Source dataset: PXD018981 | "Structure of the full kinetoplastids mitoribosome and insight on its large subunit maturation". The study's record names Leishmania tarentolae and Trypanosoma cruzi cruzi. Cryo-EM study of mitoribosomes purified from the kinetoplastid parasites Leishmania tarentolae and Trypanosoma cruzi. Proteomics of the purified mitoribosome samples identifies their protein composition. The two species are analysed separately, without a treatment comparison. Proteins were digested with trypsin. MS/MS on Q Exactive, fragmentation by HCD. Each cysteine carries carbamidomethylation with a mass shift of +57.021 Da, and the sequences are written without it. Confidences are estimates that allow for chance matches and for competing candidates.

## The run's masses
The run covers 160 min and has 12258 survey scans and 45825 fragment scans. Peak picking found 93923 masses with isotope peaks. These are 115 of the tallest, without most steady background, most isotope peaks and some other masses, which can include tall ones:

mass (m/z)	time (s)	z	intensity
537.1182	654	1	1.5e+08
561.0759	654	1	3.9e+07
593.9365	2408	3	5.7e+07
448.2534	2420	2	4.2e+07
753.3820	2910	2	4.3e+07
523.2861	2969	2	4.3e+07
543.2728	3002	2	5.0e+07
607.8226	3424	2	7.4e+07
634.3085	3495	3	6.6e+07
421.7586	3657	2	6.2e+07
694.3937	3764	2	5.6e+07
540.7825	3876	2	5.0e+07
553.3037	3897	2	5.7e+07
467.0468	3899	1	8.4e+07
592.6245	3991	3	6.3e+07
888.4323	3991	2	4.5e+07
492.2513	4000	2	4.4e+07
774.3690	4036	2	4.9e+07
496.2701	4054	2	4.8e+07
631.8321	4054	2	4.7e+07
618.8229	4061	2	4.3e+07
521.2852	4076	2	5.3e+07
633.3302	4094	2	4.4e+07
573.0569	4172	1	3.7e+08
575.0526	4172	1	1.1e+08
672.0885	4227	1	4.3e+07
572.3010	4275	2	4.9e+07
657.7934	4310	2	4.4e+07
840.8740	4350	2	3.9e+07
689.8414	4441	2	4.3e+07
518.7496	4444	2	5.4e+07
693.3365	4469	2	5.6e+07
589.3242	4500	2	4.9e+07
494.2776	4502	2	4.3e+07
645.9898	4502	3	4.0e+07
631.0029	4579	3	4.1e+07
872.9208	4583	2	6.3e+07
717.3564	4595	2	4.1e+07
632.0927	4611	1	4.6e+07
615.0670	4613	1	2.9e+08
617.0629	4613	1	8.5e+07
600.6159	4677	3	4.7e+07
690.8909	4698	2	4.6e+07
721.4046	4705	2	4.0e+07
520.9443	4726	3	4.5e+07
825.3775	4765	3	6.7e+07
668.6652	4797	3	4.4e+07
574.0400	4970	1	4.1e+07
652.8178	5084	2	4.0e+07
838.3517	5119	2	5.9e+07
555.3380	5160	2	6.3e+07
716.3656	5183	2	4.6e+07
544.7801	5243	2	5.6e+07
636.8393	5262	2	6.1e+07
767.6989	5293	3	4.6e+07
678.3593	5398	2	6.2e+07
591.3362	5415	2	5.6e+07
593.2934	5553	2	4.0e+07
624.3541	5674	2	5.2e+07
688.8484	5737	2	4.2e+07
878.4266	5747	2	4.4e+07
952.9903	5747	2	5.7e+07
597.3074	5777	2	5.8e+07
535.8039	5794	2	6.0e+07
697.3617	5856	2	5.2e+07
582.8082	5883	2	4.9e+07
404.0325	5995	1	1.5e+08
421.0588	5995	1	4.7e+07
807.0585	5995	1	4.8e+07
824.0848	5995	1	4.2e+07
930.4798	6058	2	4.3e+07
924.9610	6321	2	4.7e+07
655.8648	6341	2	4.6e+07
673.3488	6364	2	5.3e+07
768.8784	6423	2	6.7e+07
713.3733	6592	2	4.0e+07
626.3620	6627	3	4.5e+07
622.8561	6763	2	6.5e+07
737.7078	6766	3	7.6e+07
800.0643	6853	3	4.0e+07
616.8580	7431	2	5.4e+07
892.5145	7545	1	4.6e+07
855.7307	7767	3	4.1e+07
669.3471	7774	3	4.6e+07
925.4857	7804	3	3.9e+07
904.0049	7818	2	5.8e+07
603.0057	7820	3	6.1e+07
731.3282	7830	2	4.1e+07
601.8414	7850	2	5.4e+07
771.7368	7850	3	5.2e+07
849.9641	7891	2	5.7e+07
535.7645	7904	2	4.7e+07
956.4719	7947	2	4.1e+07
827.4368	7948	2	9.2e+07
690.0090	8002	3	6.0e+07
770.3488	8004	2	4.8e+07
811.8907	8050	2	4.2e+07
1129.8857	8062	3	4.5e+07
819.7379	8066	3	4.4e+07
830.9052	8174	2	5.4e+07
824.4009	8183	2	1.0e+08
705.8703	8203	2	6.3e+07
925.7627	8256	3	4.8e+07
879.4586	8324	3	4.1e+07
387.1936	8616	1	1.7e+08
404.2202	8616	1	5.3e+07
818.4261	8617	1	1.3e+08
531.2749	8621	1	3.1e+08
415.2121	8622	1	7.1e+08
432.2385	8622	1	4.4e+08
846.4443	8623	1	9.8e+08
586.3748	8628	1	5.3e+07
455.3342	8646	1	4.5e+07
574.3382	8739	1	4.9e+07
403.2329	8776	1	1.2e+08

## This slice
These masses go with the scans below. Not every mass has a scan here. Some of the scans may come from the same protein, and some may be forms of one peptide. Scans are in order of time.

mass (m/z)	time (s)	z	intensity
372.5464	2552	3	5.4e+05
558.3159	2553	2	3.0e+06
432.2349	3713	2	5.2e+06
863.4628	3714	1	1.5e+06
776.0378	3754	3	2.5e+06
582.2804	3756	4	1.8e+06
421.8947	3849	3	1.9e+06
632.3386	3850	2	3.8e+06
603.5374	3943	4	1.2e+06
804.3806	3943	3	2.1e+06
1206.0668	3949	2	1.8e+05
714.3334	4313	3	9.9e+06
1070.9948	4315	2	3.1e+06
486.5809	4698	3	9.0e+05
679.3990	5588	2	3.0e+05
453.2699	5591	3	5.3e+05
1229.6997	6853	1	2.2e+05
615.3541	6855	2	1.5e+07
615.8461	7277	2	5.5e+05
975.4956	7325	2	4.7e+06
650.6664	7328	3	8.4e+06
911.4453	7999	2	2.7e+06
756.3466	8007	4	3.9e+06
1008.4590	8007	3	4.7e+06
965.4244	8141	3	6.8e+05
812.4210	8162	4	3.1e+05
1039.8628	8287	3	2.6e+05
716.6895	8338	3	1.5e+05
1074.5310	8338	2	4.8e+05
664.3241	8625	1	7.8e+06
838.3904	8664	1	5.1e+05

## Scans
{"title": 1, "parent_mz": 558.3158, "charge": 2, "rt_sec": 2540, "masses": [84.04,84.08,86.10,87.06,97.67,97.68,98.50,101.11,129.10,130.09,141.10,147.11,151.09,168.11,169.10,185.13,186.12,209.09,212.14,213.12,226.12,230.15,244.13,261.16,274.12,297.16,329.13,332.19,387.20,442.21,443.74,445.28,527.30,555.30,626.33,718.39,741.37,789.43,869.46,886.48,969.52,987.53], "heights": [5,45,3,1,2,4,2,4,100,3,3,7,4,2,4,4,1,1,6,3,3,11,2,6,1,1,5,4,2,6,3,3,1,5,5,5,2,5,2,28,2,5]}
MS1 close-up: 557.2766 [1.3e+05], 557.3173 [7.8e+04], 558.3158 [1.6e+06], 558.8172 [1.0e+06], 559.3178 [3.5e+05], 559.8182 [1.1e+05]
Peptide call: KTPACLLANK (prob. 0.99)
Protein: GTP-binding protein-like protein (LtaPh_2602600, A0A640KJ98)
Fragment matches: imm. K-NH3 (84.08), imm. L/I (86.10), imm. N (87.06), a1 (101.11), y1-H2O (129.10), y1-NH3 (130.09), y1 (147.11), b2-H2O (212.14), b2-NH3 (213.12), b2 (230.15), y2-NH3 (244.13), y2 (261.16), PAC internal (329.13), y3 (332.19), CLL internal (387.20), PACL internal (442.21), y8++ (443.74), y4 (445.28), PACLL internal (555.30), PACLLA internal (626.33), y6 (718.39), y7 (789.43), y8-NH3 (869.46), y8 (886.48), b9 (969.52), y9 (987.53)

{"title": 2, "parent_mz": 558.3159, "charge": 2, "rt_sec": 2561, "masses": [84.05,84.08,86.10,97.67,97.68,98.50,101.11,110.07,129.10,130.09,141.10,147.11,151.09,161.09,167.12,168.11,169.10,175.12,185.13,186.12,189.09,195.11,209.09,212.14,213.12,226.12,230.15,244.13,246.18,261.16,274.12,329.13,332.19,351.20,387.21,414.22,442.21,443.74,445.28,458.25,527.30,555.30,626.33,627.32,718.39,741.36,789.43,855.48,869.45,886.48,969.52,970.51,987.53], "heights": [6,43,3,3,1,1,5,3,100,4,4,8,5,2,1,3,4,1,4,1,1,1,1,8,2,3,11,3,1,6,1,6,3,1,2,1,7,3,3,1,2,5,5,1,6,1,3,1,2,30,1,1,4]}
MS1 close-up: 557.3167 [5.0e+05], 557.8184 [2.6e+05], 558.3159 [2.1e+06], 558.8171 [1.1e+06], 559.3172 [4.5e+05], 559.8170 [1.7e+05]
Same precursor as scan 1 and at about the same time. Recurring here: that scan's y2, y3, y4, y6, y7, y8, y8++ and y9.
Peptide call: KTPACLLANK (prob. 0.99)
Protein: GTP-binding protein-like protein (LtaPh_2602600, A0A640KJ98)
Fragment matches: imm. K-NH3 (84.08), imm. L/I (86.10), a1 (101.11), y1-H2O (129.10), y1-NH3 (130.09), y1 (147.11), b2-H2O (212.14), b2-NH3 (213.12), b2 (230.15), y2-NH3 (244.13), y2 (261.16), PAC internal (329.13), y3 (332.19), CLL internal (387.21), PACL internal (442.21), y8++ (443.74), y4 (445.28), PACLL internal (555.30), PACLLA internal (626.33), y6 (718.39), y7 (789.43), b8 (855.48), y8-NH3 (869.45), y8 (886.48), b9 (969.52), y9-NH3 (970.51), y9 (987.53)

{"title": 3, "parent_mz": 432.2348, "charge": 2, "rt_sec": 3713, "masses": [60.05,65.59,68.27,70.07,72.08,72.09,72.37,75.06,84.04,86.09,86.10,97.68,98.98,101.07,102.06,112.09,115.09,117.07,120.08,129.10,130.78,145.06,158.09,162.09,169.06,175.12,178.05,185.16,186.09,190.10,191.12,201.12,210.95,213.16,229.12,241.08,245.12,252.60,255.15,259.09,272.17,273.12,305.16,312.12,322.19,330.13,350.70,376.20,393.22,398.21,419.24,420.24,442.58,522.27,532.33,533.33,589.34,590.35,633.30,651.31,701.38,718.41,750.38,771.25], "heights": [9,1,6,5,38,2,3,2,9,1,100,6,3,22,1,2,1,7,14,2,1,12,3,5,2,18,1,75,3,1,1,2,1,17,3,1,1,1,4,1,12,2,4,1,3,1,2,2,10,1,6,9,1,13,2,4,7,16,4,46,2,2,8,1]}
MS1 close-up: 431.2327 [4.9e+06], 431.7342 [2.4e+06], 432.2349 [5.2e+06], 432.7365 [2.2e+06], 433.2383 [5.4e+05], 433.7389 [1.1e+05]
Peptide call: LVEEAFR (prob. 0.99)
Protein: GTP-binding protein-like protein (LtaPh_2602600, A0A640KJ98)
Fragment matches: imm. V (72.08), imm. E-H2O (84.04), imm. L/I (86.10), imm. E (102.06), imm. R-NH3 (112.09), imm. F (120.08), y1-NH3 (158.09), y1 (175.12), a2 (185.16), VE-CO internal (201.12), b2 (213.16), VE internal (229.12), EE-H2O internal (241.08), EE internal (259.09), y2-NH3 (305.16), y2 (322.19), y3-NH3 (376.20), y3 (393.22), y4 (522.27), y5-H2O (633.30), y5 (651.31), y6 (750.38)
Probable co-eluting peptide: SGQGLFPR/2 at m/z 431.23, with b2 (145.06), y2 (272.17), b3 (273.12), y3 (419.24), y4 (532.33), y5 (589.34)

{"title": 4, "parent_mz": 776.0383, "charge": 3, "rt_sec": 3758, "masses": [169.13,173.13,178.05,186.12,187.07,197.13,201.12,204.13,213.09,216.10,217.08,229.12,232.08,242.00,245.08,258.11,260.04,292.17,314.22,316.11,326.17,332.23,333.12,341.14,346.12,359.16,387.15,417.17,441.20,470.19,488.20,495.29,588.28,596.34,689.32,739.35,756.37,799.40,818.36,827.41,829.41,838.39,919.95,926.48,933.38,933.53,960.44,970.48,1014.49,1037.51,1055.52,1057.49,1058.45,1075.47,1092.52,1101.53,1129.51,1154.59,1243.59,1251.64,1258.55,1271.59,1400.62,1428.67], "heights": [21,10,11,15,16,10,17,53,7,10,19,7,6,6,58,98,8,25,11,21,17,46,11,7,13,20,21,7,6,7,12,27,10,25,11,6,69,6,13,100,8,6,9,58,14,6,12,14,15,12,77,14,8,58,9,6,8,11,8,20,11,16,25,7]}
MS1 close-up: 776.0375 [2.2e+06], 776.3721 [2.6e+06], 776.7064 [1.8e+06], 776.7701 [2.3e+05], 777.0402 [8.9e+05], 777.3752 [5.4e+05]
Peptide call: AADETNTTRDPVEVACTYKGK (prob. 0.99)
Protein: GTP-binding protein-like protein (LtaPh_2602600, A0A640KJ98)
Fragment matches: PV-CO internal (169.13), y2-H2O (186.12), AD internal (187.07), PV internal (197.13), VE-CO internal (201.12), y2 (204.13), DP internal (213.09), TN internal (216.10), DE-CO internal (217.08), VE internal (229.12), AC internal (232.08), DE internal (245.08), b3 (258.11), YK internal (292.17), y3-H2O (314.22), ADE internal (316.11), PVE internal (326.17), y3 (332.23), ACT internal (333.12), DET internal (346.12), a4 (359.16), b4 (387.15), ADET internal (417.17), DPVE internal (441.20), b5-H2O (470.19), b5 (488.20), y4 (495.29), y5 (596.34), y6 (756.37), y7 (827.41), y16++ (919.95), y8 (926.48), b9 (960.44), y17++ (970.48), y9-H2O (1037.51), y9 (1055.52), b10 (1075.47), y19++ (1092.52), y10 (1154.59), a12 (1243.59), y11 (1251.64), b12 (1271.59), b13 (1400.62)

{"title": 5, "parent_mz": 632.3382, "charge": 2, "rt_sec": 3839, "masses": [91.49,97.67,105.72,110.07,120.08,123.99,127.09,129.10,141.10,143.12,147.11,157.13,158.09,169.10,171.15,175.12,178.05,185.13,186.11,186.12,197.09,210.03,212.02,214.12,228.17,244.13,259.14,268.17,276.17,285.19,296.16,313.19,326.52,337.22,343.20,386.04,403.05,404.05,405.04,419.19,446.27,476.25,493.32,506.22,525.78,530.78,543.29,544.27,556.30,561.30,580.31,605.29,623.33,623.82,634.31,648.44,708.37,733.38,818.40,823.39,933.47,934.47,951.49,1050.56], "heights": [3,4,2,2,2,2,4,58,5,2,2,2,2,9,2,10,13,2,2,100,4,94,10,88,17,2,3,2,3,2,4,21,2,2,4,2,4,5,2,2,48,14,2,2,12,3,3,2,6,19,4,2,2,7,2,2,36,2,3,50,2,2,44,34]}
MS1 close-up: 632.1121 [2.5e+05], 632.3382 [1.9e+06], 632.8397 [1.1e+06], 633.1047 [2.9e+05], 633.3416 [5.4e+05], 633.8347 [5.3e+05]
Peptide call: NVVKDFN[Deamidated]GITR (prob. 0.99)
Protein: GTP-binding protein-like protein (LtaPh_2602600, A0A640KJ98)
Fragment matches: imm. F (120.08), y1-NH3 (158.09), y1 (175.12), a2 (186.12), b2-NH3 (197.09), b2 (214.12), VK internal (228.17), KD internal (244.13), y2-NH3 (259.14), y2 (276.17), a3 (285.19), b3-NH3 (296.16), b3 (313.19), VKD internal (343.20), y4 (446.27), y8++ (476.25), KDFN[Deamidated] internal (506.22), y9++ (525.78), y5-H2O (543.29), y5-NH3 (544.27), b5 (556.30), y5 (561.30), precursor-H2O++ (623.33), precursor-NH3++ (623.82), y6 (708.37), b7 (818.40), y7 (823.39), y8-H2O (933.47), y8-NH3 (934.47), y8 (951.49), y9 (1050.56)

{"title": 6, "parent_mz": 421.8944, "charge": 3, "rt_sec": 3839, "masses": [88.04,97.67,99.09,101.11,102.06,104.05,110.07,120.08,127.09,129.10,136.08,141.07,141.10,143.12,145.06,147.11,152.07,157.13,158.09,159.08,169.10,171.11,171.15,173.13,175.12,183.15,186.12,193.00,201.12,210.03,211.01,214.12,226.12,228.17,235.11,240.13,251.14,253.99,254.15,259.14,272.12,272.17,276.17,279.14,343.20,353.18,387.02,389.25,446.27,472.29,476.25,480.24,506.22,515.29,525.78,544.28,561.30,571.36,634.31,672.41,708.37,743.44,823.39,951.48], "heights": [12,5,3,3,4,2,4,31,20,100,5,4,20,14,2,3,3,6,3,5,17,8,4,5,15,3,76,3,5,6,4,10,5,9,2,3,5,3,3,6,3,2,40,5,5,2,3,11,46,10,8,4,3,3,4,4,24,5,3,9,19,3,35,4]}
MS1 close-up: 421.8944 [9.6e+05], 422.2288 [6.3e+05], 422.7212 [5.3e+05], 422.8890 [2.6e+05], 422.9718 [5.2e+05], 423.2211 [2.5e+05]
Same neutral mass as scan 5, in a different charge state and at about the same time. Recurring here: scan 5's y2, y4, y5, y6, y7, y8, y8++ and y9++.
Peptide call: NVVKDFN[Deamidated]GITR (prob. 0.99)
Protein: GTP-binding protein-like protein (LtaPh_2602600, A0A640KJ98)
Fragment matches: imm. D (88.04), imm. K (101.11), imm. F (120.08), GI-CO internal (143.12), y1-NH3 (158.09), GI internal (171.11), y1 (175.12), a2 (186.12), b2 (214.12), VK internal (228.17), y2-NH3 (259.14), y2 (276.17), VKD internal (343.20), y3 (389.25), y4 (446.27), y8++ (476.25), KDFN[Deamidated] internal (506.22), y9++ (525.78), y5-NH3 (544.28), y5 (561.30), y6 (708.37), y7 (823.39), y8 (951.48)

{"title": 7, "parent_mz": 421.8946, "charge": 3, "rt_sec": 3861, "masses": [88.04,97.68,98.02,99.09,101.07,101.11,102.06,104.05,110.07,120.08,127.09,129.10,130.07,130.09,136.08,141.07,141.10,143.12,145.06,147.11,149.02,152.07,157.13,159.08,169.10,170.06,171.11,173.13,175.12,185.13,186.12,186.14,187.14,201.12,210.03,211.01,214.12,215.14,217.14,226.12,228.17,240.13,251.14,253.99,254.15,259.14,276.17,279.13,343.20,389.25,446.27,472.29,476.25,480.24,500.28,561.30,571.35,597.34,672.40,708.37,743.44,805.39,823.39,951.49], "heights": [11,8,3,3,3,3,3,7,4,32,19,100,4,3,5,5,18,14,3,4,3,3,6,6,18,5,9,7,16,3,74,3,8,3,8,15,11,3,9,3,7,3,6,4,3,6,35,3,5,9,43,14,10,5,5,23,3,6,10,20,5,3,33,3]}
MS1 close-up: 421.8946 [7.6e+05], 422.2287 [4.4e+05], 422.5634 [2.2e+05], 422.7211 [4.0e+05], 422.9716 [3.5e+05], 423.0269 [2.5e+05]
The same neutral mass as scan 5, in a different charge state and at about the same time. The peaks in common include scan 5's y1, y2, y4, y5, y6, y7, y8 and y8++.
Peptide call: NVVKDFN[Deamidated]GITR (prob. 0.99)
Protein: GTP-binding protein-like protein (LtaPh_2602600, A0A640KJ98)
Fragment matches: imm. D (88.04), imm. K (101.11), imm. F (120.08), GI-CO internal (143.12), GI internal (171.11), y1 (175.12), a2 (186.12), IT-CO internal (187.14), b2 (214.12), IT internal (215.14), VK internal (228.17), y2-NH3 (259.14), y2 (276.17), VKD internal (343.20), y3 (389.25), y4 (446.27), y8++ (476.25), y5 (561.30), y6 (708.37), y7-H2O (805.39), y7 (823.39), y8 (951.49)

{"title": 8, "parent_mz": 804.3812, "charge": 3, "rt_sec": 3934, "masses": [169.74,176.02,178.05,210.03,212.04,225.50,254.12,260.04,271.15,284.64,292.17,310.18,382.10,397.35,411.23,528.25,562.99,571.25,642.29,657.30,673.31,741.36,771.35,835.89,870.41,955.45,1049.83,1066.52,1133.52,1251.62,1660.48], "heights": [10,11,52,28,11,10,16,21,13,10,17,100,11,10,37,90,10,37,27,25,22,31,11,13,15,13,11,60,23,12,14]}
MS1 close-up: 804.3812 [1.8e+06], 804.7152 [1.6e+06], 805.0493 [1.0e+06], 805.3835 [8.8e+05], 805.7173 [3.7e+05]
Peptide call: NRAADETNTTRDPVEVACTYK (prob. 0.99)
Protein: GTP-binding protein-like protein (LtaPh_2602600, A0A640KJ98)
Fragment matches: b2-NH3 (254.12), b2 (271.15), y2-H2O (292.17), y2 (310.18), y3 (411.23), b5 (528.25), y4 (571.25), y5 (642.29), b6 (657.30), b12++ (673.31), y6 (741.36), b15++ (835.89), y7 (870.41), y9 (1066.52)

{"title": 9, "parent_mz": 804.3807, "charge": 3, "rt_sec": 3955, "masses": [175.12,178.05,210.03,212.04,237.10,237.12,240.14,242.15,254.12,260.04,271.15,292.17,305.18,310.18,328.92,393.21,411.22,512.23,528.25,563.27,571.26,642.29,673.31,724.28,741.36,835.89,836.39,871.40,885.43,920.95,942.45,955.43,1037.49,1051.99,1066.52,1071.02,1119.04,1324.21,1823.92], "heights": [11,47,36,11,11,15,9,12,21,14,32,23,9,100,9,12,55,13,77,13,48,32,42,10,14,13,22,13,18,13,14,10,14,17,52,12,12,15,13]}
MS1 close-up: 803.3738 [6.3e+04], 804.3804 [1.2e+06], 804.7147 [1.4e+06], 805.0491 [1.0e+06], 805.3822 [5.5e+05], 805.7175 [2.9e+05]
The same precursor as scan 8 and at about the same time. The peaks in common include that scan's b12++, b15++, y2, y3, y4, y5, y6 and y9.
Peptide call: NRAADETNTTRDPVEVACTYK (prob. 0.90)
Protein: GTP-binding protein-like protein (LtaPh_2602600, A0A640KJ98)
Fragment matches: b2-NH3 (254.12), b2 (271.15), y2-H2O (292.17), y2 (310.18), y3-H2O (393.21), y3 (411.22), b5 (528.25), y4 (571.26), y5 (642.29), b12++ (673.31), y6 (741.36), b15++ (835.89), b15++ isotope (836.39), b16++ (885.43), b17++ (920.95), y16++ (942.45), b9-H2O (955.43), y9 (1066.52)

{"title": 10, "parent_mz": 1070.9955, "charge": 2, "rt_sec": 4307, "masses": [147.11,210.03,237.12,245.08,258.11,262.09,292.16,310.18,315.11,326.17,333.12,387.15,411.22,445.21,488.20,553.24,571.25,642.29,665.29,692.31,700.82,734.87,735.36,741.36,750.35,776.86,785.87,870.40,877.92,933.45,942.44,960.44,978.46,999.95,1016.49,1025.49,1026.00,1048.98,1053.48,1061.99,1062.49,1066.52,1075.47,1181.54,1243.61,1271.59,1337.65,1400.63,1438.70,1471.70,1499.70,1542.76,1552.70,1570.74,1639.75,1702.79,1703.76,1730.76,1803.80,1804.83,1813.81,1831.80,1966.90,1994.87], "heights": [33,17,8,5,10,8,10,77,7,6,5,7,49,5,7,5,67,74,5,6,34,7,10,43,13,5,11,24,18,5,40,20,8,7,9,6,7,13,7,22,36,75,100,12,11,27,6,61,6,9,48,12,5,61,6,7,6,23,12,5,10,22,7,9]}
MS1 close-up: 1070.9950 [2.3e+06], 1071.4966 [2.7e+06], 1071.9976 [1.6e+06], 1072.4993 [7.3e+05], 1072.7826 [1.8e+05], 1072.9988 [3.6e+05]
Against scan 4, the neutral mass is about 185.12 Da lighter. Shared peaks include scan 4's b3, b4, b5, b9, b10, b12 and b13. Moved by the same mass: scan 4's y3 to 147.11 (y1 here), y4 to 310.18 (y2 here), y5 to 411.22 (y3 here), y6 to 571.25 (y4 here), y7 to 642.29 (y5 here).
Peptide call: AADETNTTRDPVEVACTYK (prob. 0.99)
Protein: GTP-binding protein-like protein (LtaPh_2602600, A0A640KJ98)
Fragment matches: y1 (147.11), DE internal (245.08), b3 (258.11), CT internal (262.09), y2-H2O (292.16), y2 (310.18), ACT-H2O internal (315.11), PVE internal (326.17), ACT internal (333.12), b4 (387.15), y3 (411.22), b5 (488.20), y4-H2O (553.24), y4 (571.25), y5 (642.29), b13-NH3++ (692.31), b13++ (700.82), y6 (741.36), b14++ (750.35), b15-H2O++ (776.86), b15++ (785.87), y7 (870.40), y15++ (877.92), y16-H2O++ (933.45), y16++ (942.44), b9 (960.44), y17++ (999.95), precursor-H2O++ (1061.99), precursor-NH3++ (1062.49), y9 (1066.52), b10 (1075.47), b12 (1271.59), y11 (1337.65), b13 (1400.63), y12 (1438.70), a14 (1471.70), b14 (1499.70), b15 (1570.74), b16 (1730.76), b17-H2O (1813.81), b17 (1831.80), b18 (1994.87)

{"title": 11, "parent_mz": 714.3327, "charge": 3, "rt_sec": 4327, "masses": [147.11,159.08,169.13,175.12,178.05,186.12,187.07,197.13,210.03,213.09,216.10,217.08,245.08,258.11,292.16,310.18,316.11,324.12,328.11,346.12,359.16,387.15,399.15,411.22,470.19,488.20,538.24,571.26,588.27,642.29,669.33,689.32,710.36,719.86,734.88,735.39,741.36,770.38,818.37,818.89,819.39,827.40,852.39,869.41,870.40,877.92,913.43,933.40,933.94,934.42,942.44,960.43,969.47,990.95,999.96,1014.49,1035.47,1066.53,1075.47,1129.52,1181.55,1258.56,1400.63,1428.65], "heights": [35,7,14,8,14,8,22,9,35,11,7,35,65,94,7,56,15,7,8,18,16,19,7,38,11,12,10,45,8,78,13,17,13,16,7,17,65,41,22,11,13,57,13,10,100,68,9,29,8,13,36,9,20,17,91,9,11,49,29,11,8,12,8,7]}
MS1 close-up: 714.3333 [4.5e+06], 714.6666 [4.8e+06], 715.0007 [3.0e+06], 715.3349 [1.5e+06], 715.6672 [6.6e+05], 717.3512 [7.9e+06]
The same neutral mass as scan 10, in a different charge state and at about the same time. The peaks in common include that scan's y4, y5, y6, y7, y9, y15++, y16++ and y17++.
Peptide call: AADETNTTRDPVEVACTYK (prob. 0.99)
Protein: GTP-binding protein-like protein (LtaPh_2602600, A0A640KJ98)
Fragment matches: y1 (147.11), AD-CO internal (159.08), PV-CO internal (169.13), AD internal (187.07), PV internal (197.13), DP internal (213.09), TN internal (216.10), DE-CO internal (217.08), DE internal (245.08), b3 (258.11), y2-H2O (292.16), y2 (310.18), ADE internal (316.11), DET-H2O internal (328.11), DET internal (346.12), a4 (359.16), b4 (387.15), y3 (411.22), b5-H2O (470.19), b5 (488.20), b10++ (538.24), y4 (571.26), y5 (642.29), y11++ (669.33), y12++ (719.86), y6 (741.36), y13++ (770.38), y14-NH3++ (818.89), y14-NH3++ isotope (819.39), y14++ (827.40), y7-H2O (852.39), y15-NH3++ (869.41), y7 (870.40), y15++ (877.92), y16++ (942.44), b9 (960.43), y8 (969.47), y17-H2O++ (990.95), y17++ (999.96), y18++ (1035.47), y9 (1066.53), b10 (1075.47), y10 (1181.55), b13 (1400.63)

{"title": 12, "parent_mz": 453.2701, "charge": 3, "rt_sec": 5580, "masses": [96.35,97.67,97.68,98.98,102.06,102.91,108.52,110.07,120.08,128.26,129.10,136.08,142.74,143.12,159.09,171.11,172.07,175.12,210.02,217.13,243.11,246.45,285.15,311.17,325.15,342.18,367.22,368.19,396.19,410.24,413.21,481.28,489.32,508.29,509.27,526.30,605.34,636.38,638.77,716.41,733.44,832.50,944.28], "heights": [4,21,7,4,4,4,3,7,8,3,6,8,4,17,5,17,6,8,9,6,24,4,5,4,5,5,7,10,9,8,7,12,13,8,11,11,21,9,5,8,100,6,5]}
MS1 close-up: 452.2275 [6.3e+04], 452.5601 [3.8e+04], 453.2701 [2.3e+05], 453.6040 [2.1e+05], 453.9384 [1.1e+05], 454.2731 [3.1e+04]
Peptide call: LGLGNAVPFSVRK (prob. 0.90)
Protein: GTP-binding protein-like protein (LtaPh_2602600, A0A640KJ98)
Fragment matches: imm. F (120.08), y1-H2O (129.10), a2 (143.12), b2 (171.11), GN internal (172.07), GNA internal (243.11), LGN internal (285.15), GLGN internal (342.18), y6++ (367.22), y4 (489.32), b6-H2O (508.29), b6-NH3 (509.27), b6 (526.30), y5 (636.38), y6-NH3 (716.41), y6 (733.44), y7 (832.50)

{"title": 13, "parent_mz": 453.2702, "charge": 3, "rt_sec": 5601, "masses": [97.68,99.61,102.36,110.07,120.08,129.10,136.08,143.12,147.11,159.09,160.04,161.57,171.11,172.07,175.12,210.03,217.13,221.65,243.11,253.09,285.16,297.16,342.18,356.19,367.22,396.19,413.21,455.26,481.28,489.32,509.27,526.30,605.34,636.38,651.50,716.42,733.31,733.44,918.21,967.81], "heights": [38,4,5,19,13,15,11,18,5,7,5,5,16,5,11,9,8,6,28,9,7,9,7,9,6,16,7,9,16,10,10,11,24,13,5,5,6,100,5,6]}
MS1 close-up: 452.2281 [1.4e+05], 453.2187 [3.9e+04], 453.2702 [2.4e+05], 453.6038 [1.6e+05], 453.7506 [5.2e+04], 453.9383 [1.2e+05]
The same precursor as scan 12 and at about the same time. Shared peaks include that scan's b2, b6, y4, y5, y6 and y6++.
Peptide call: LGLGNAVPFSVRK (prob. 0.99)
Protein: GTP-binding protein-like protein (LtaPh_2602600, A0A640KJ98)
Fragment matches: imm. F (120.08), y1-H2O (129.10), a2 (143.12), y1 (147.11), b2 (171.11), GN internal (172.07), GNA internal (243.11), LGN internal (285.16), GLGN internal (342.18), LGNA internal (356.19), y6++ (367.22), b5 (455.26), y4 (489.32), b6-NH3 (509.27), b6 (526.30), y5 (636.38), y6 (733.44)

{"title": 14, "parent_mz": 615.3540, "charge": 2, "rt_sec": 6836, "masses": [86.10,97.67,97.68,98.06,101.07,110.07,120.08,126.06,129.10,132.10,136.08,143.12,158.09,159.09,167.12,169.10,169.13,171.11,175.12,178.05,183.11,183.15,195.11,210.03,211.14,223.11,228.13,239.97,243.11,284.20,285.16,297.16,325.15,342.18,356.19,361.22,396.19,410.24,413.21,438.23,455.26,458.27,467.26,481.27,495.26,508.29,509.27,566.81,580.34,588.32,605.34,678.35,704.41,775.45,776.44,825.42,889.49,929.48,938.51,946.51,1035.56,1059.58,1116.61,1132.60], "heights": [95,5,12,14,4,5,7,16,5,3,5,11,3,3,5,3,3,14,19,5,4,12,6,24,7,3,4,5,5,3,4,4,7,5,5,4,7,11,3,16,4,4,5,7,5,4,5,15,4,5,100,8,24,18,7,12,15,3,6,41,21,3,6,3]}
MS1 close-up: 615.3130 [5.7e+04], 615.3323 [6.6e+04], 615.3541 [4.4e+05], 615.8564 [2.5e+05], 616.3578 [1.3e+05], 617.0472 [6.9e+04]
Relative to scan 12, this peptide measures about 128.10 Da lighter. The peaks in common include that scan's b2. Shifted by that mass: scan 12's y4 to 361.22 (y3 here), y5 to 508.29 (y4 here), y6 to 605.34 (y5 here), y7 to 704.41 (y6 here).
Peptide call: LGLGNAVPFSVR (prob. 0.99)
Protein: GTP-binding protein-like protein (LtaPh_2602600, A0A640KJ98)
Fragment matches: imm. L/I (86.10), imm. F (120.08), a2 (143.12), y1-NH3 (158.09), b2 (171.11), y1 (175.12), GLG internal (228.13), GNA internal (243.11), b3 (284.20), LGN internal (285.16), GLGN internal (342.18), LGNA internal (356.19), y3 (361.22), b5-NH3 (438.23), b5 (455.26), y4 (508.29), b6-NH3 (509.27), y5-NH3 (588.32), y5 (605.34), y6 (704.41), y7 (775.45), y8 (889.49), y9-NH3 (929.48), b10-H2O (938.51), y9 (946.51), y10 (1059.58), y11 (1116.61)

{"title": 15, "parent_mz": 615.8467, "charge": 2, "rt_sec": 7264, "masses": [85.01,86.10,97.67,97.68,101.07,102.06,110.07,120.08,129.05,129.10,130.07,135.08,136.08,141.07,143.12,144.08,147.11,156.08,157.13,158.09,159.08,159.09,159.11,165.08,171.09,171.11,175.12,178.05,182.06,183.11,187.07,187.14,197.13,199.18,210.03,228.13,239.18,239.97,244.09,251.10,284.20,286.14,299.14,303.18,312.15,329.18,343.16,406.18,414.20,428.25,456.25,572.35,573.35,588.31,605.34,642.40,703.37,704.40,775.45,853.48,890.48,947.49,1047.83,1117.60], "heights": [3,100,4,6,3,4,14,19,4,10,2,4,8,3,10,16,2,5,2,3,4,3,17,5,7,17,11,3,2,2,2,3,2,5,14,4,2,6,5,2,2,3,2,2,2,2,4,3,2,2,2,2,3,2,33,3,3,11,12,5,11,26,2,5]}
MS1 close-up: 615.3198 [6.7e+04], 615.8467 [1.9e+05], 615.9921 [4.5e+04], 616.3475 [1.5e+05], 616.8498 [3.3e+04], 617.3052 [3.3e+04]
Compared with scan 14, this peptide measures about 0.99 Da heavier. Recurring here: scan 14's b2, b3, y1, y5, y6 and y7. Shifted by that mass: scan 14's b5 to 456.25, y8 to 890.48, y9 to 947.49, y11 to 1117.60.
Peptide call: LGLGN[Deamidated]AVPFSVR (prob. 0.99)
Protein: GTP-binding protein-like protein (LtaPh_2602600, A0A640KJ98)
Fragment matches: imm. L/I (86.10), imm. F (120.08), a2 (143.12), y1-NH3 (158.09), N[Deamidated]A-CO internal (159.08), b2 (171.11), y1 (175.12), N[Deamidated]A internal (187.07), VP internal (197.13), GLG internal (228.13), GN[Deamidated]A internal (244.09), b3 (284.20), LGN[Deamidated] internal (286.14), GLGN[Deamidated] internal (343.16), a5 (428.25), b5 (456.25), y5-NH3 (588.31), y5 (605.34), y6 (704.40), y7 (775.45), y8 (890.48), y9 (947.49), y11 (1117.60)

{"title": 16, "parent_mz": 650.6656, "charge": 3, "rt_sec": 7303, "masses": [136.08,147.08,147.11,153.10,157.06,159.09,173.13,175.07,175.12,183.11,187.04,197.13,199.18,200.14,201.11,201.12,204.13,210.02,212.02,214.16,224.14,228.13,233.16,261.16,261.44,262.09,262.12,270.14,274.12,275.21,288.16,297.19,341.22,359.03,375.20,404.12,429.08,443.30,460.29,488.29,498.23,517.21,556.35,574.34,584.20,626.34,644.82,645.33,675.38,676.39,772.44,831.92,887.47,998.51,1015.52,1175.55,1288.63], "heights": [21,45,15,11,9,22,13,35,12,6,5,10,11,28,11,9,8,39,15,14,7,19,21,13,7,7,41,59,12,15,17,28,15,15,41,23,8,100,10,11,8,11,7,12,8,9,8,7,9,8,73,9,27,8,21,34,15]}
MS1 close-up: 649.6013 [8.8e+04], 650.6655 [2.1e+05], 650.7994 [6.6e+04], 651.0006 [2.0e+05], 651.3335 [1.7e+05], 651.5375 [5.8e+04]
Peptide call: SSLFNLLCQDPTMPAKK (prob. 0.99)
Protein: GTP-binding protein-like protein (LtaPh_2602600, A0A640KJ98)
Fragment matches: a2 (147.08), y1 (147.11), b2-H2O (157.06), SL-CO internal (173.13), b2 (175.07), SL-H2O internal (183.11), AK internal (200.14), SL internal (201.12), NL internal (228.13), LF-CO internal (233.16), LF internal (261.16), FN internal (262.12), b3-H2O (270.14), LC internal (274.12), y2 (275.21), b3 (288.16), PAK internal (297.19), NLL internal (341.22), LFN internal (375.20), CQD internal (404.12), y4 (443.30), LFNL internal (488.29), LCQD internal (517.21), y5 (574.34), PTMPAK internal (626.34), y11++ (644.82), y6 (675.38), y7 (772.44), y14++ (831.92), y8 (887.47), y9-NH3 (998.51), y9 (1015.52), y10 (1175.55), y11 (1288.63)

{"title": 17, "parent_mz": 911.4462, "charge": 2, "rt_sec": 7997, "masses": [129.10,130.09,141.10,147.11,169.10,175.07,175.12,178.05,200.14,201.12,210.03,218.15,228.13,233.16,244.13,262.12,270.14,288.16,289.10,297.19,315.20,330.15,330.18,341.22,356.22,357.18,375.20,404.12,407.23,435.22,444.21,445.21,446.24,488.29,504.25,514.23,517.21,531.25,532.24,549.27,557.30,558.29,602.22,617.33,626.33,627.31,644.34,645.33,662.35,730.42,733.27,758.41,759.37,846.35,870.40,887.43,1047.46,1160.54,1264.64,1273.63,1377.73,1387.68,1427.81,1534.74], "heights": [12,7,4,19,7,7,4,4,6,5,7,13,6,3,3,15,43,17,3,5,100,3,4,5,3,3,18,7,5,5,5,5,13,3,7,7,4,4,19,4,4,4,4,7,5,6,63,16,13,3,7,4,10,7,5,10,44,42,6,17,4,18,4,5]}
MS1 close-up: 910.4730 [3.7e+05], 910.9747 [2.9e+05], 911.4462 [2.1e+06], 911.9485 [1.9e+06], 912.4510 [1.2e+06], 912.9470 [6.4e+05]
Against scan 16, the neutral mass is about 128.10 Da lighter. Shared peaks include scan 16's b2, b3 and y1. Moved by the same mass: scan 16's y4 to 315.20 (y3 here), y5 to 446.24 (y4 here), y7 to 644.34 (y6 here), y8 to 759.37 (y7 here), y9 to 887.43 (y8 here).
Peptide call: SSLFNLLCQDPTMPAK (prob. 0.99)
Protein: GTP-binding protein-like protein (LtaPh_2602600, A0A640KJ98)
Fragment matches: y1-H2O (129.10), y1-NH3 (130.09), PA-CO internal (141.10), y1 (147.11), PA internal (169.10), b2 (175.07), y2-H2O (200.14), y2-NH3 (201.12), y2 (218.15), NL internal (228.13), FN internal (262.12), b3-H2O (270.14), b3 (288.16), CQ internal (289.10), y3-H2O (297.19), y3 (315.20), PTM internal (330.15), NLL internal (341.22), LFN internal (375.20), CQD internal (404.12), a4 (407.23), b4 (435.22), y8++ (444.21), y4 (446.24), LFNL internal (488.29), LCQD internal (517.21), b5-H2O (531.25), b5-NH3 (532.24), b5 (549.27), y6-H2O (626.33), y6-NH3 (627.31), y6 (644.34), b6 (662.35), b7-NH3 (758.41), y7 (759.37), y8-NH3 (870.40), y8 (887.43), y9 (1047.46), y10 (1160.54), y11 (1273.63), y12 (1387.68), y13 (1534.74)

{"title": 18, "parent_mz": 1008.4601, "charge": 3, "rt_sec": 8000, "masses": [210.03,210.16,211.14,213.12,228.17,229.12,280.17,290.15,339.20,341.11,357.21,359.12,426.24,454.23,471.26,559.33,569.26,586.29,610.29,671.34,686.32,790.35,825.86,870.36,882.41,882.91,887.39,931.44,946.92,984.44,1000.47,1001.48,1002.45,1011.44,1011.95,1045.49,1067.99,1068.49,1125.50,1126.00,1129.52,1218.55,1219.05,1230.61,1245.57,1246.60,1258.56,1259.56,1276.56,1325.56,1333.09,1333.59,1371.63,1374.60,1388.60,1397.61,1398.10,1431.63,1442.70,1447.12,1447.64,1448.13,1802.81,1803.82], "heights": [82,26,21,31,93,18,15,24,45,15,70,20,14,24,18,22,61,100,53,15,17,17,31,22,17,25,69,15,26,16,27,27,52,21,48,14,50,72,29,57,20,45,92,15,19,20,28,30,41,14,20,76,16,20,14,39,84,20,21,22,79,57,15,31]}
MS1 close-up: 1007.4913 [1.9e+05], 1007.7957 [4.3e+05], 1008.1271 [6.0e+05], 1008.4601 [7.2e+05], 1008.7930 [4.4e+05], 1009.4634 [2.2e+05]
Peptide call: KVENDWDIEELAMGGDEAAMEEIRDR with an M+2 precursor (prob. 0.99)
Protein: GTP-binding protein-like protein (LtaPh_2602600, A0A640KJ98)
Fragment matches: b2-H2O (210.16), b2-NH3 (211.14), b2 (228.17), VE internal (229.12), y4++ (280.17), y2 (290.15), b3-H2O (339.20), END-H2O internal (341.11), b3 (357.21), END internal (359.12), b4-NH3 (454.23), b4 (471.26), y4 (559.33), b5-NH3 (569.26), b5 (586.29), y10++ (610.29), y5-NH3 (671.34), b11++ (686.32), y14++ (790.35), y15++ (825.86), b7-NH3 (870.36), y16++ (882.41), y16++ isotope (882.91), b7 (887.39), y7-NH3 (931.44), y17++ (946.92), b8 (1000.47), y8-H2O (1001.48), y8-NH3 (1002.45), y18++ (1011.44), y18++ isotope (1011.95), y19++ (1067.99), y19++ isotope (1068.49), y20++ (1125.50), y20++ isotope (1126.00), b9 (1129.52), y21++ (1218.55), y21++ isotope (1219.05), b10 (1258.56), b10 isotope (1259.56), y23++ (1333.09), y23++ isotope (1333.59), b11 (1371.63), y12-NH3 (1374.60), y24-H2O++ (1388.60), y24++ (1397.61), y24++ isotope (1398.10), y13-NH3 (1431.63), b12 (1442.70), y25++ (1447.12), b16 (1802.81), b16 isotope (1803.82)

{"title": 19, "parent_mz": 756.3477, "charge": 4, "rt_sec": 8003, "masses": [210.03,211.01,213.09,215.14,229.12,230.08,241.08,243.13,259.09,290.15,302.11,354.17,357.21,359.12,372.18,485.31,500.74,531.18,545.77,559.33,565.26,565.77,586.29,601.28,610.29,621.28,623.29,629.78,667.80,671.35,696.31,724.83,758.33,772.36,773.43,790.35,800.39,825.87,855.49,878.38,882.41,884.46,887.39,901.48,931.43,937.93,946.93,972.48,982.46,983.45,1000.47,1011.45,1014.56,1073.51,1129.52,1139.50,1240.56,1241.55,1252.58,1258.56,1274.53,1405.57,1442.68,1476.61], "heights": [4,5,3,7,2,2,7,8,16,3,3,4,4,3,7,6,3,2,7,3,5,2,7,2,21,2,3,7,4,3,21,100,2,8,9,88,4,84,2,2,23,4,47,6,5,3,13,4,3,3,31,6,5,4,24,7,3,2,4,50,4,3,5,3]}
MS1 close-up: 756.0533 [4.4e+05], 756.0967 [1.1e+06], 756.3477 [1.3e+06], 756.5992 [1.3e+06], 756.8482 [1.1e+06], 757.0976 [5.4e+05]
Peptide call: KVENDWDIEELAMGGDEAAMEEIRDR with an M+1 precursor (prob. 0.99)
Protein: GTP-binding protein-like protein (LtaPh_2602600, A0A640KJ98)
Fragment matches: IE-CO internal (215.14), VE internal (229.12), ND internal (230.08), EE-H2O internal (241.08), IE internal (243.13), EE internal (259.09), y2 (290.15), DW internal (302.11), IEE-H2O internal (354.17), b3 (357.21), END internal (359.12), IEE internal (372.18), b8++ (500.74), NDWD internal (531.18), y9++ (545.77), y4 (559.33), b9++ (565.26), b5 (586.29), y10-H2O++ (601.28), y10++ (610.29), b10++ (629.78), y11++ (667.80), y5-NH3 (671.35), y12++ (696.31), y13++ (724.83), b6 (772.36), y14++ (790.35), y6-NH3 (800.39), y15++ (825.87), y16++ (882.41), b7 (887.39), y7-NH3 (931.43), y17-H2O++ (937.93), y17++ (946.93), a8 (972.48), b8-H2O (982.46), b8-NH3 (983.45), b8 (1000.47), y18++ (1011.45), y9-NH3 (1073.51), b9 (1129.52), b10-H2O (1240.56), b10-NH3 (1241.55), b10 (1258.56), b12 (1442.68)

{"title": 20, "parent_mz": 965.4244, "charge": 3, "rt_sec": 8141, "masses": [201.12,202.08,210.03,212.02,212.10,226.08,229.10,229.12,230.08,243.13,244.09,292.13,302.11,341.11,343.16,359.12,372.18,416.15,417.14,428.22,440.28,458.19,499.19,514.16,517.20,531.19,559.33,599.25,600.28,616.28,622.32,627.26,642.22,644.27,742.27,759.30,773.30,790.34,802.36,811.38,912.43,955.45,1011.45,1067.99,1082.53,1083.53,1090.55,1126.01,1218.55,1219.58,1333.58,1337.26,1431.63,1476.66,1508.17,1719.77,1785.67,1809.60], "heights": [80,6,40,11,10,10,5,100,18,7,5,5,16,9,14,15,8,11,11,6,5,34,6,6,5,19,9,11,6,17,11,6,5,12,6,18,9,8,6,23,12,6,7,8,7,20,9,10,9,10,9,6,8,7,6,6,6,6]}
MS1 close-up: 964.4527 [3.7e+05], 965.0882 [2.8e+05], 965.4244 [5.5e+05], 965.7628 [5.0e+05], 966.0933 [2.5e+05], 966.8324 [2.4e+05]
Peptide call: VENDWDIEELAMGGDEAAMEEIRDR with an M+1 precursor (prob. 0.90)
Protein: GTP-binding protein-like protein (LtaPh_2602600, A0A640KJ98)
Fragment matches: a2 (201.12), ND-CO internal (202.08), EN-H2O internal (226.08), b2 (229.12), ND internal (230.08), IE internal (243.13), EN internal (244.09), DW internal (302.11), END-H2O internal (341.11), b3 (343.16), END internal (359.12), NDW internal (416.15), DWD internal (417.14), b4 (458.19), NDWD internal (531.19), y4 (559.33), a5 (616.28), b5 (644.27), b6-NH3 (742.27), b6 (759.30), y14++ (790.34), y18++ (1011.45), y19++ (1067.99), y21++ (1218.55), y10 (1219.58), y13-NH3 (1431.63)

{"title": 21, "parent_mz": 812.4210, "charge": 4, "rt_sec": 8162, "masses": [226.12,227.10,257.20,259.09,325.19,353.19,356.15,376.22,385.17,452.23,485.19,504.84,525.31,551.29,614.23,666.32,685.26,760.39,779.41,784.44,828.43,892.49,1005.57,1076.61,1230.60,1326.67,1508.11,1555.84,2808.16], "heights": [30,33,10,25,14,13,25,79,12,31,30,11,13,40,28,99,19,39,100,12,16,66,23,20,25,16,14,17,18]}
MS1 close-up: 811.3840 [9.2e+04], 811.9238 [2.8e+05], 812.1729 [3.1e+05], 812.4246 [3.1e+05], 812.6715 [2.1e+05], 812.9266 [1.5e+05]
Peptide call: KTPACLLANKMDLVPEEEEALILDVYNR with an M+2 precursor (prob. 0.90)
Protein: GTP-binding protein-like protein (LtaPh_2602600, A0A640KJ98)
Fragment matches: PE internal (227.10), EE internal (259.09), PEE internal (356.15), y3 (452.23), PEEE internal (485.19), y4 (551.29), PEEEE internal (614.23), y5 (666.32), PEEEEA internal (685.26), y6 (779.41), b7 (784.44), y7 (892.49), y8 (1005.57), y9 (1076.61), b12-NH3 (1326.67), b14 (1555.84)

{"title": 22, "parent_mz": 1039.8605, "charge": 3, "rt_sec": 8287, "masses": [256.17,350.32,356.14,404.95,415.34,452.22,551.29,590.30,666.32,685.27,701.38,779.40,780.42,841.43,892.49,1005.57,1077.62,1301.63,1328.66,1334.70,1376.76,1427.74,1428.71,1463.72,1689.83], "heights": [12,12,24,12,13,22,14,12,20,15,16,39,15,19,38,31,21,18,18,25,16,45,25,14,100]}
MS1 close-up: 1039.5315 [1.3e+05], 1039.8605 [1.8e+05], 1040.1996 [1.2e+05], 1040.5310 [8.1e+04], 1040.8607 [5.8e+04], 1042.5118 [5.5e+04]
Peptide call: TPACLLANKMDLVPEEEEALILDVYNR with an M+1 precursor (prob. 0.90)
Protein: GTP-binding protein-like protein (LtaPh_2602600, A0A640KJ98)
Fragment matches: PEE internal (356.14), y3 (452.22), y4 (551.29), y5 (666.32), PEEEEA internal (685.27), y6 (779.40), b8 (841.43), y7 (892.49), y8 (1005.57), b12 (1328.66), y11 (1334.70), b13 (1427.74), y12 (1463.72), y14 (1689.83)

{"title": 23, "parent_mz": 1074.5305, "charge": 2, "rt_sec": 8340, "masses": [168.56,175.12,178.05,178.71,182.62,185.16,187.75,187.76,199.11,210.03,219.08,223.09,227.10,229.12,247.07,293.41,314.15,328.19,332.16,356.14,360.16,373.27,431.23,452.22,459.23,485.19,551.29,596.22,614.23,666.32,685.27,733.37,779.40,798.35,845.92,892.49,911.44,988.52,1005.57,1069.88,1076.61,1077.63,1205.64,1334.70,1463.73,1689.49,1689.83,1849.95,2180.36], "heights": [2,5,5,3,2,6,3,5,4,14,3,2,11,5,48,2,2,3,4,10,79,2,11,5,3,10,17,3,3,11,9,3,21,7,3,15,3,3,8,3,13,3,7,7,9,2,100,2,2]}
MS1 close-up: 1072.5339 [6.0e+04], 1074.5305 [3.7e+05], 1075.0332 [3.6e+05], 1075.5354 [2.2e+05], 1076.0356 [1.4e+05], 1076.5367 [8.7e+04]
Peptide call: MDLVPEEEEALILDVYNR (prob. 0.99)
Protein: GTP-binding protein-like protein (LtaPh_2602600, A0A640KJ98)
Fragment matches: y1 (175.12), PE-CO internal (199.11), a2 (219.08), PE internal (227.10), DL internal (229.12), b2 (247.07), DLV internal (328.19), a3 (332.16), PEE internal (356.14), b3 (360.16), a4 (431.23), y3 (452.22), b4 (459.23), PEEE internal (485.19), y4 (551.29), PEEEE internal (614.23), y5 (666.32), PEEEEA internal (685.27), y6 (779.40), y7 (892.49), y8 (1005.57), y9 (1076.61), y10 (1205.64), y11 (1334.70), y12 (1463.73), y14 (1689.83)

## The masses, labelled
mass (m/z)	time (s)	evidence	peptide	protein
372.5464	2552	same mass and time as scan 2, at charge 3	KTPACLLANK	GTP-binding protein-like protein (A0A640KJ98)
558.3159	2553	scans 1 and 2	KTPACLLANK	GTP-binding protein-like protein (A0A640KJ98)
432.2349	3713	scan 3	LVEEAFR	GTP-binding protein-like protein (A0A640KJ98)
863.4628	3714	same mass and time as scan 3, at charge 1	LVEEAFR	GTP-binding protein-like protein (A0A640KJ98)
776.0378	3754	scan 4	AADETNTTRDPVEVACTYKGK	GTP-binding protein-like protein (A0A640KJ98)
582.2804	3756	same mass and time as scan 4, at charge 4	AADETNTTRDPVEVACTYKGK	GTP-binding protein-like protein (A0A640KJ98)
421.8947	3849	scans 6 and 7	NVVKDFN[Deamidated]GITR	GTP-binding protein-like protein (A0A640KJ98)
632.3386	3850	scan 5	NVVKDFN[Deamidated]GITR	GTP-binding protein-like protein (A0A640KJ98)
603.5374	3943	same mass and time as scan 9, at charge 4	NRAADETNTTRDPVEVACTYK	GTP-binding protein-like protein (A0A640KJ98)
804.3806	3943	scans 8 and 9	NRAADETNTTRDPVEVACTYK	GTP-binding protein-like protein (A0A640KJ98)
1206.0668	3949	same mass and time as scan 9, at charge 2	NRAADETNTTRDPVEVACTYK	GTP-binding protein-like protein (A0A640KJ98)
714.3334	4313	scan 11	AADETNTTRDPVEVACTYK	GTP-binding protein-like protein (A0A640KJ98)
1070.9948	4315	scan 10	AADETNTTRDPVEVACTYK	GTP-binding protein-like protein (A0A640KJ98)
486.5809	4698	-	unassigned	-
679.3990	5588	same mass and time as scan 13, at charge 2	LGLGNAVPFSVRK	GTP-binding protein-like protein (A0A640KJ98)
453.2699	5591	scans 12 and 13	LGLGNAVPFSVRK	GTP-binding protein-like protein (A0A640KJ98)
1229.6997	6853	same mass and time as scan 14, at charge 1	LGLGNAVPFSVR	GTP-binding protein-like protein (A0A640KJ98)
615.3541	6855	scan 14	LGLGNAVPFSVR	GTP-binding protein-like protein (A0A640KJ98)
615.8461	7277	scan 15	LGLGN[Deamidated]AVPFSVR	GTP-binding protein-like protein (A0A640KJ98)
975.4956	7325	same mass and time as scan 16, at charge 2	SSLFNLLCQDPTMPAKK	GTP-binding protein-like protein (A0A640KJ98)
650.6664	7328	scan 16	SSLFNLLCQDPTMPAKK	GTP-binding protein-like protein (A0A640KJ98)
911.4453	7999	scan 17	SSLFNLLCQDPTMPAK	GTP-binding protein-like protein (A0A640KJ98)
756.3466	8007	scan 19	KVENDWDIEELAMGGDEAAMEEIRDR with an M+1 precursor	GTP-binding protein-like protein (A0A640KJ98)
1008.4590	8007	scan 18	KVENDWDIEELAMGGDEAAMEEIRDR with an M+2 precursor	GTP-binding protein-like protein (A0A640KJ98)
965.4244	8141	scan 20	VENDWDIEELAMGGDEAAMEEIRDR with an M+1 precursor	GTP-binding protein-like protein (A0A640KJ98)
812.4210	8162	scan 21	KTPACLLANKMDLVPEEEEALILDVYNR with an M+2 precursor	GTP-binding protein-like protein (A0A640KJ98)
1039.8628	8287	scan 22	TPACLLANKMDLVPEEEEALILDVYNR with an M+1 precursor	GTP-binding protein-like protein (A0A640KJ98)
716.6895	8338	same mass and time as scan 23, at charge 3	MDLVPEEEEALILDVYNR	GTP-binding protein-like protein (A0A640KJ98)
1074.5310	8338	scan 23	MDLVPEEEEALILDVYNR	GTP-binding protein-like protein (A0A640KJ98)
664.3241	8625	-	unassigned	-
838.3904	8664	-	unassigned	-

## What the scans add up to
- Scans 1, 2, 3, 4, 5, 6, 7, 8, 9, 10, 11, 12, 13, 14, 15, 16, 17, 18, 19, 20, 21, 22 and 23: 15 peptides of GTP-binding protein-like protein (LtaPh_2602600, A0A640KJ98). These scans cover residues 149-176, 203-209, 242-282, 304-329 and 361-383 of its 604 residues.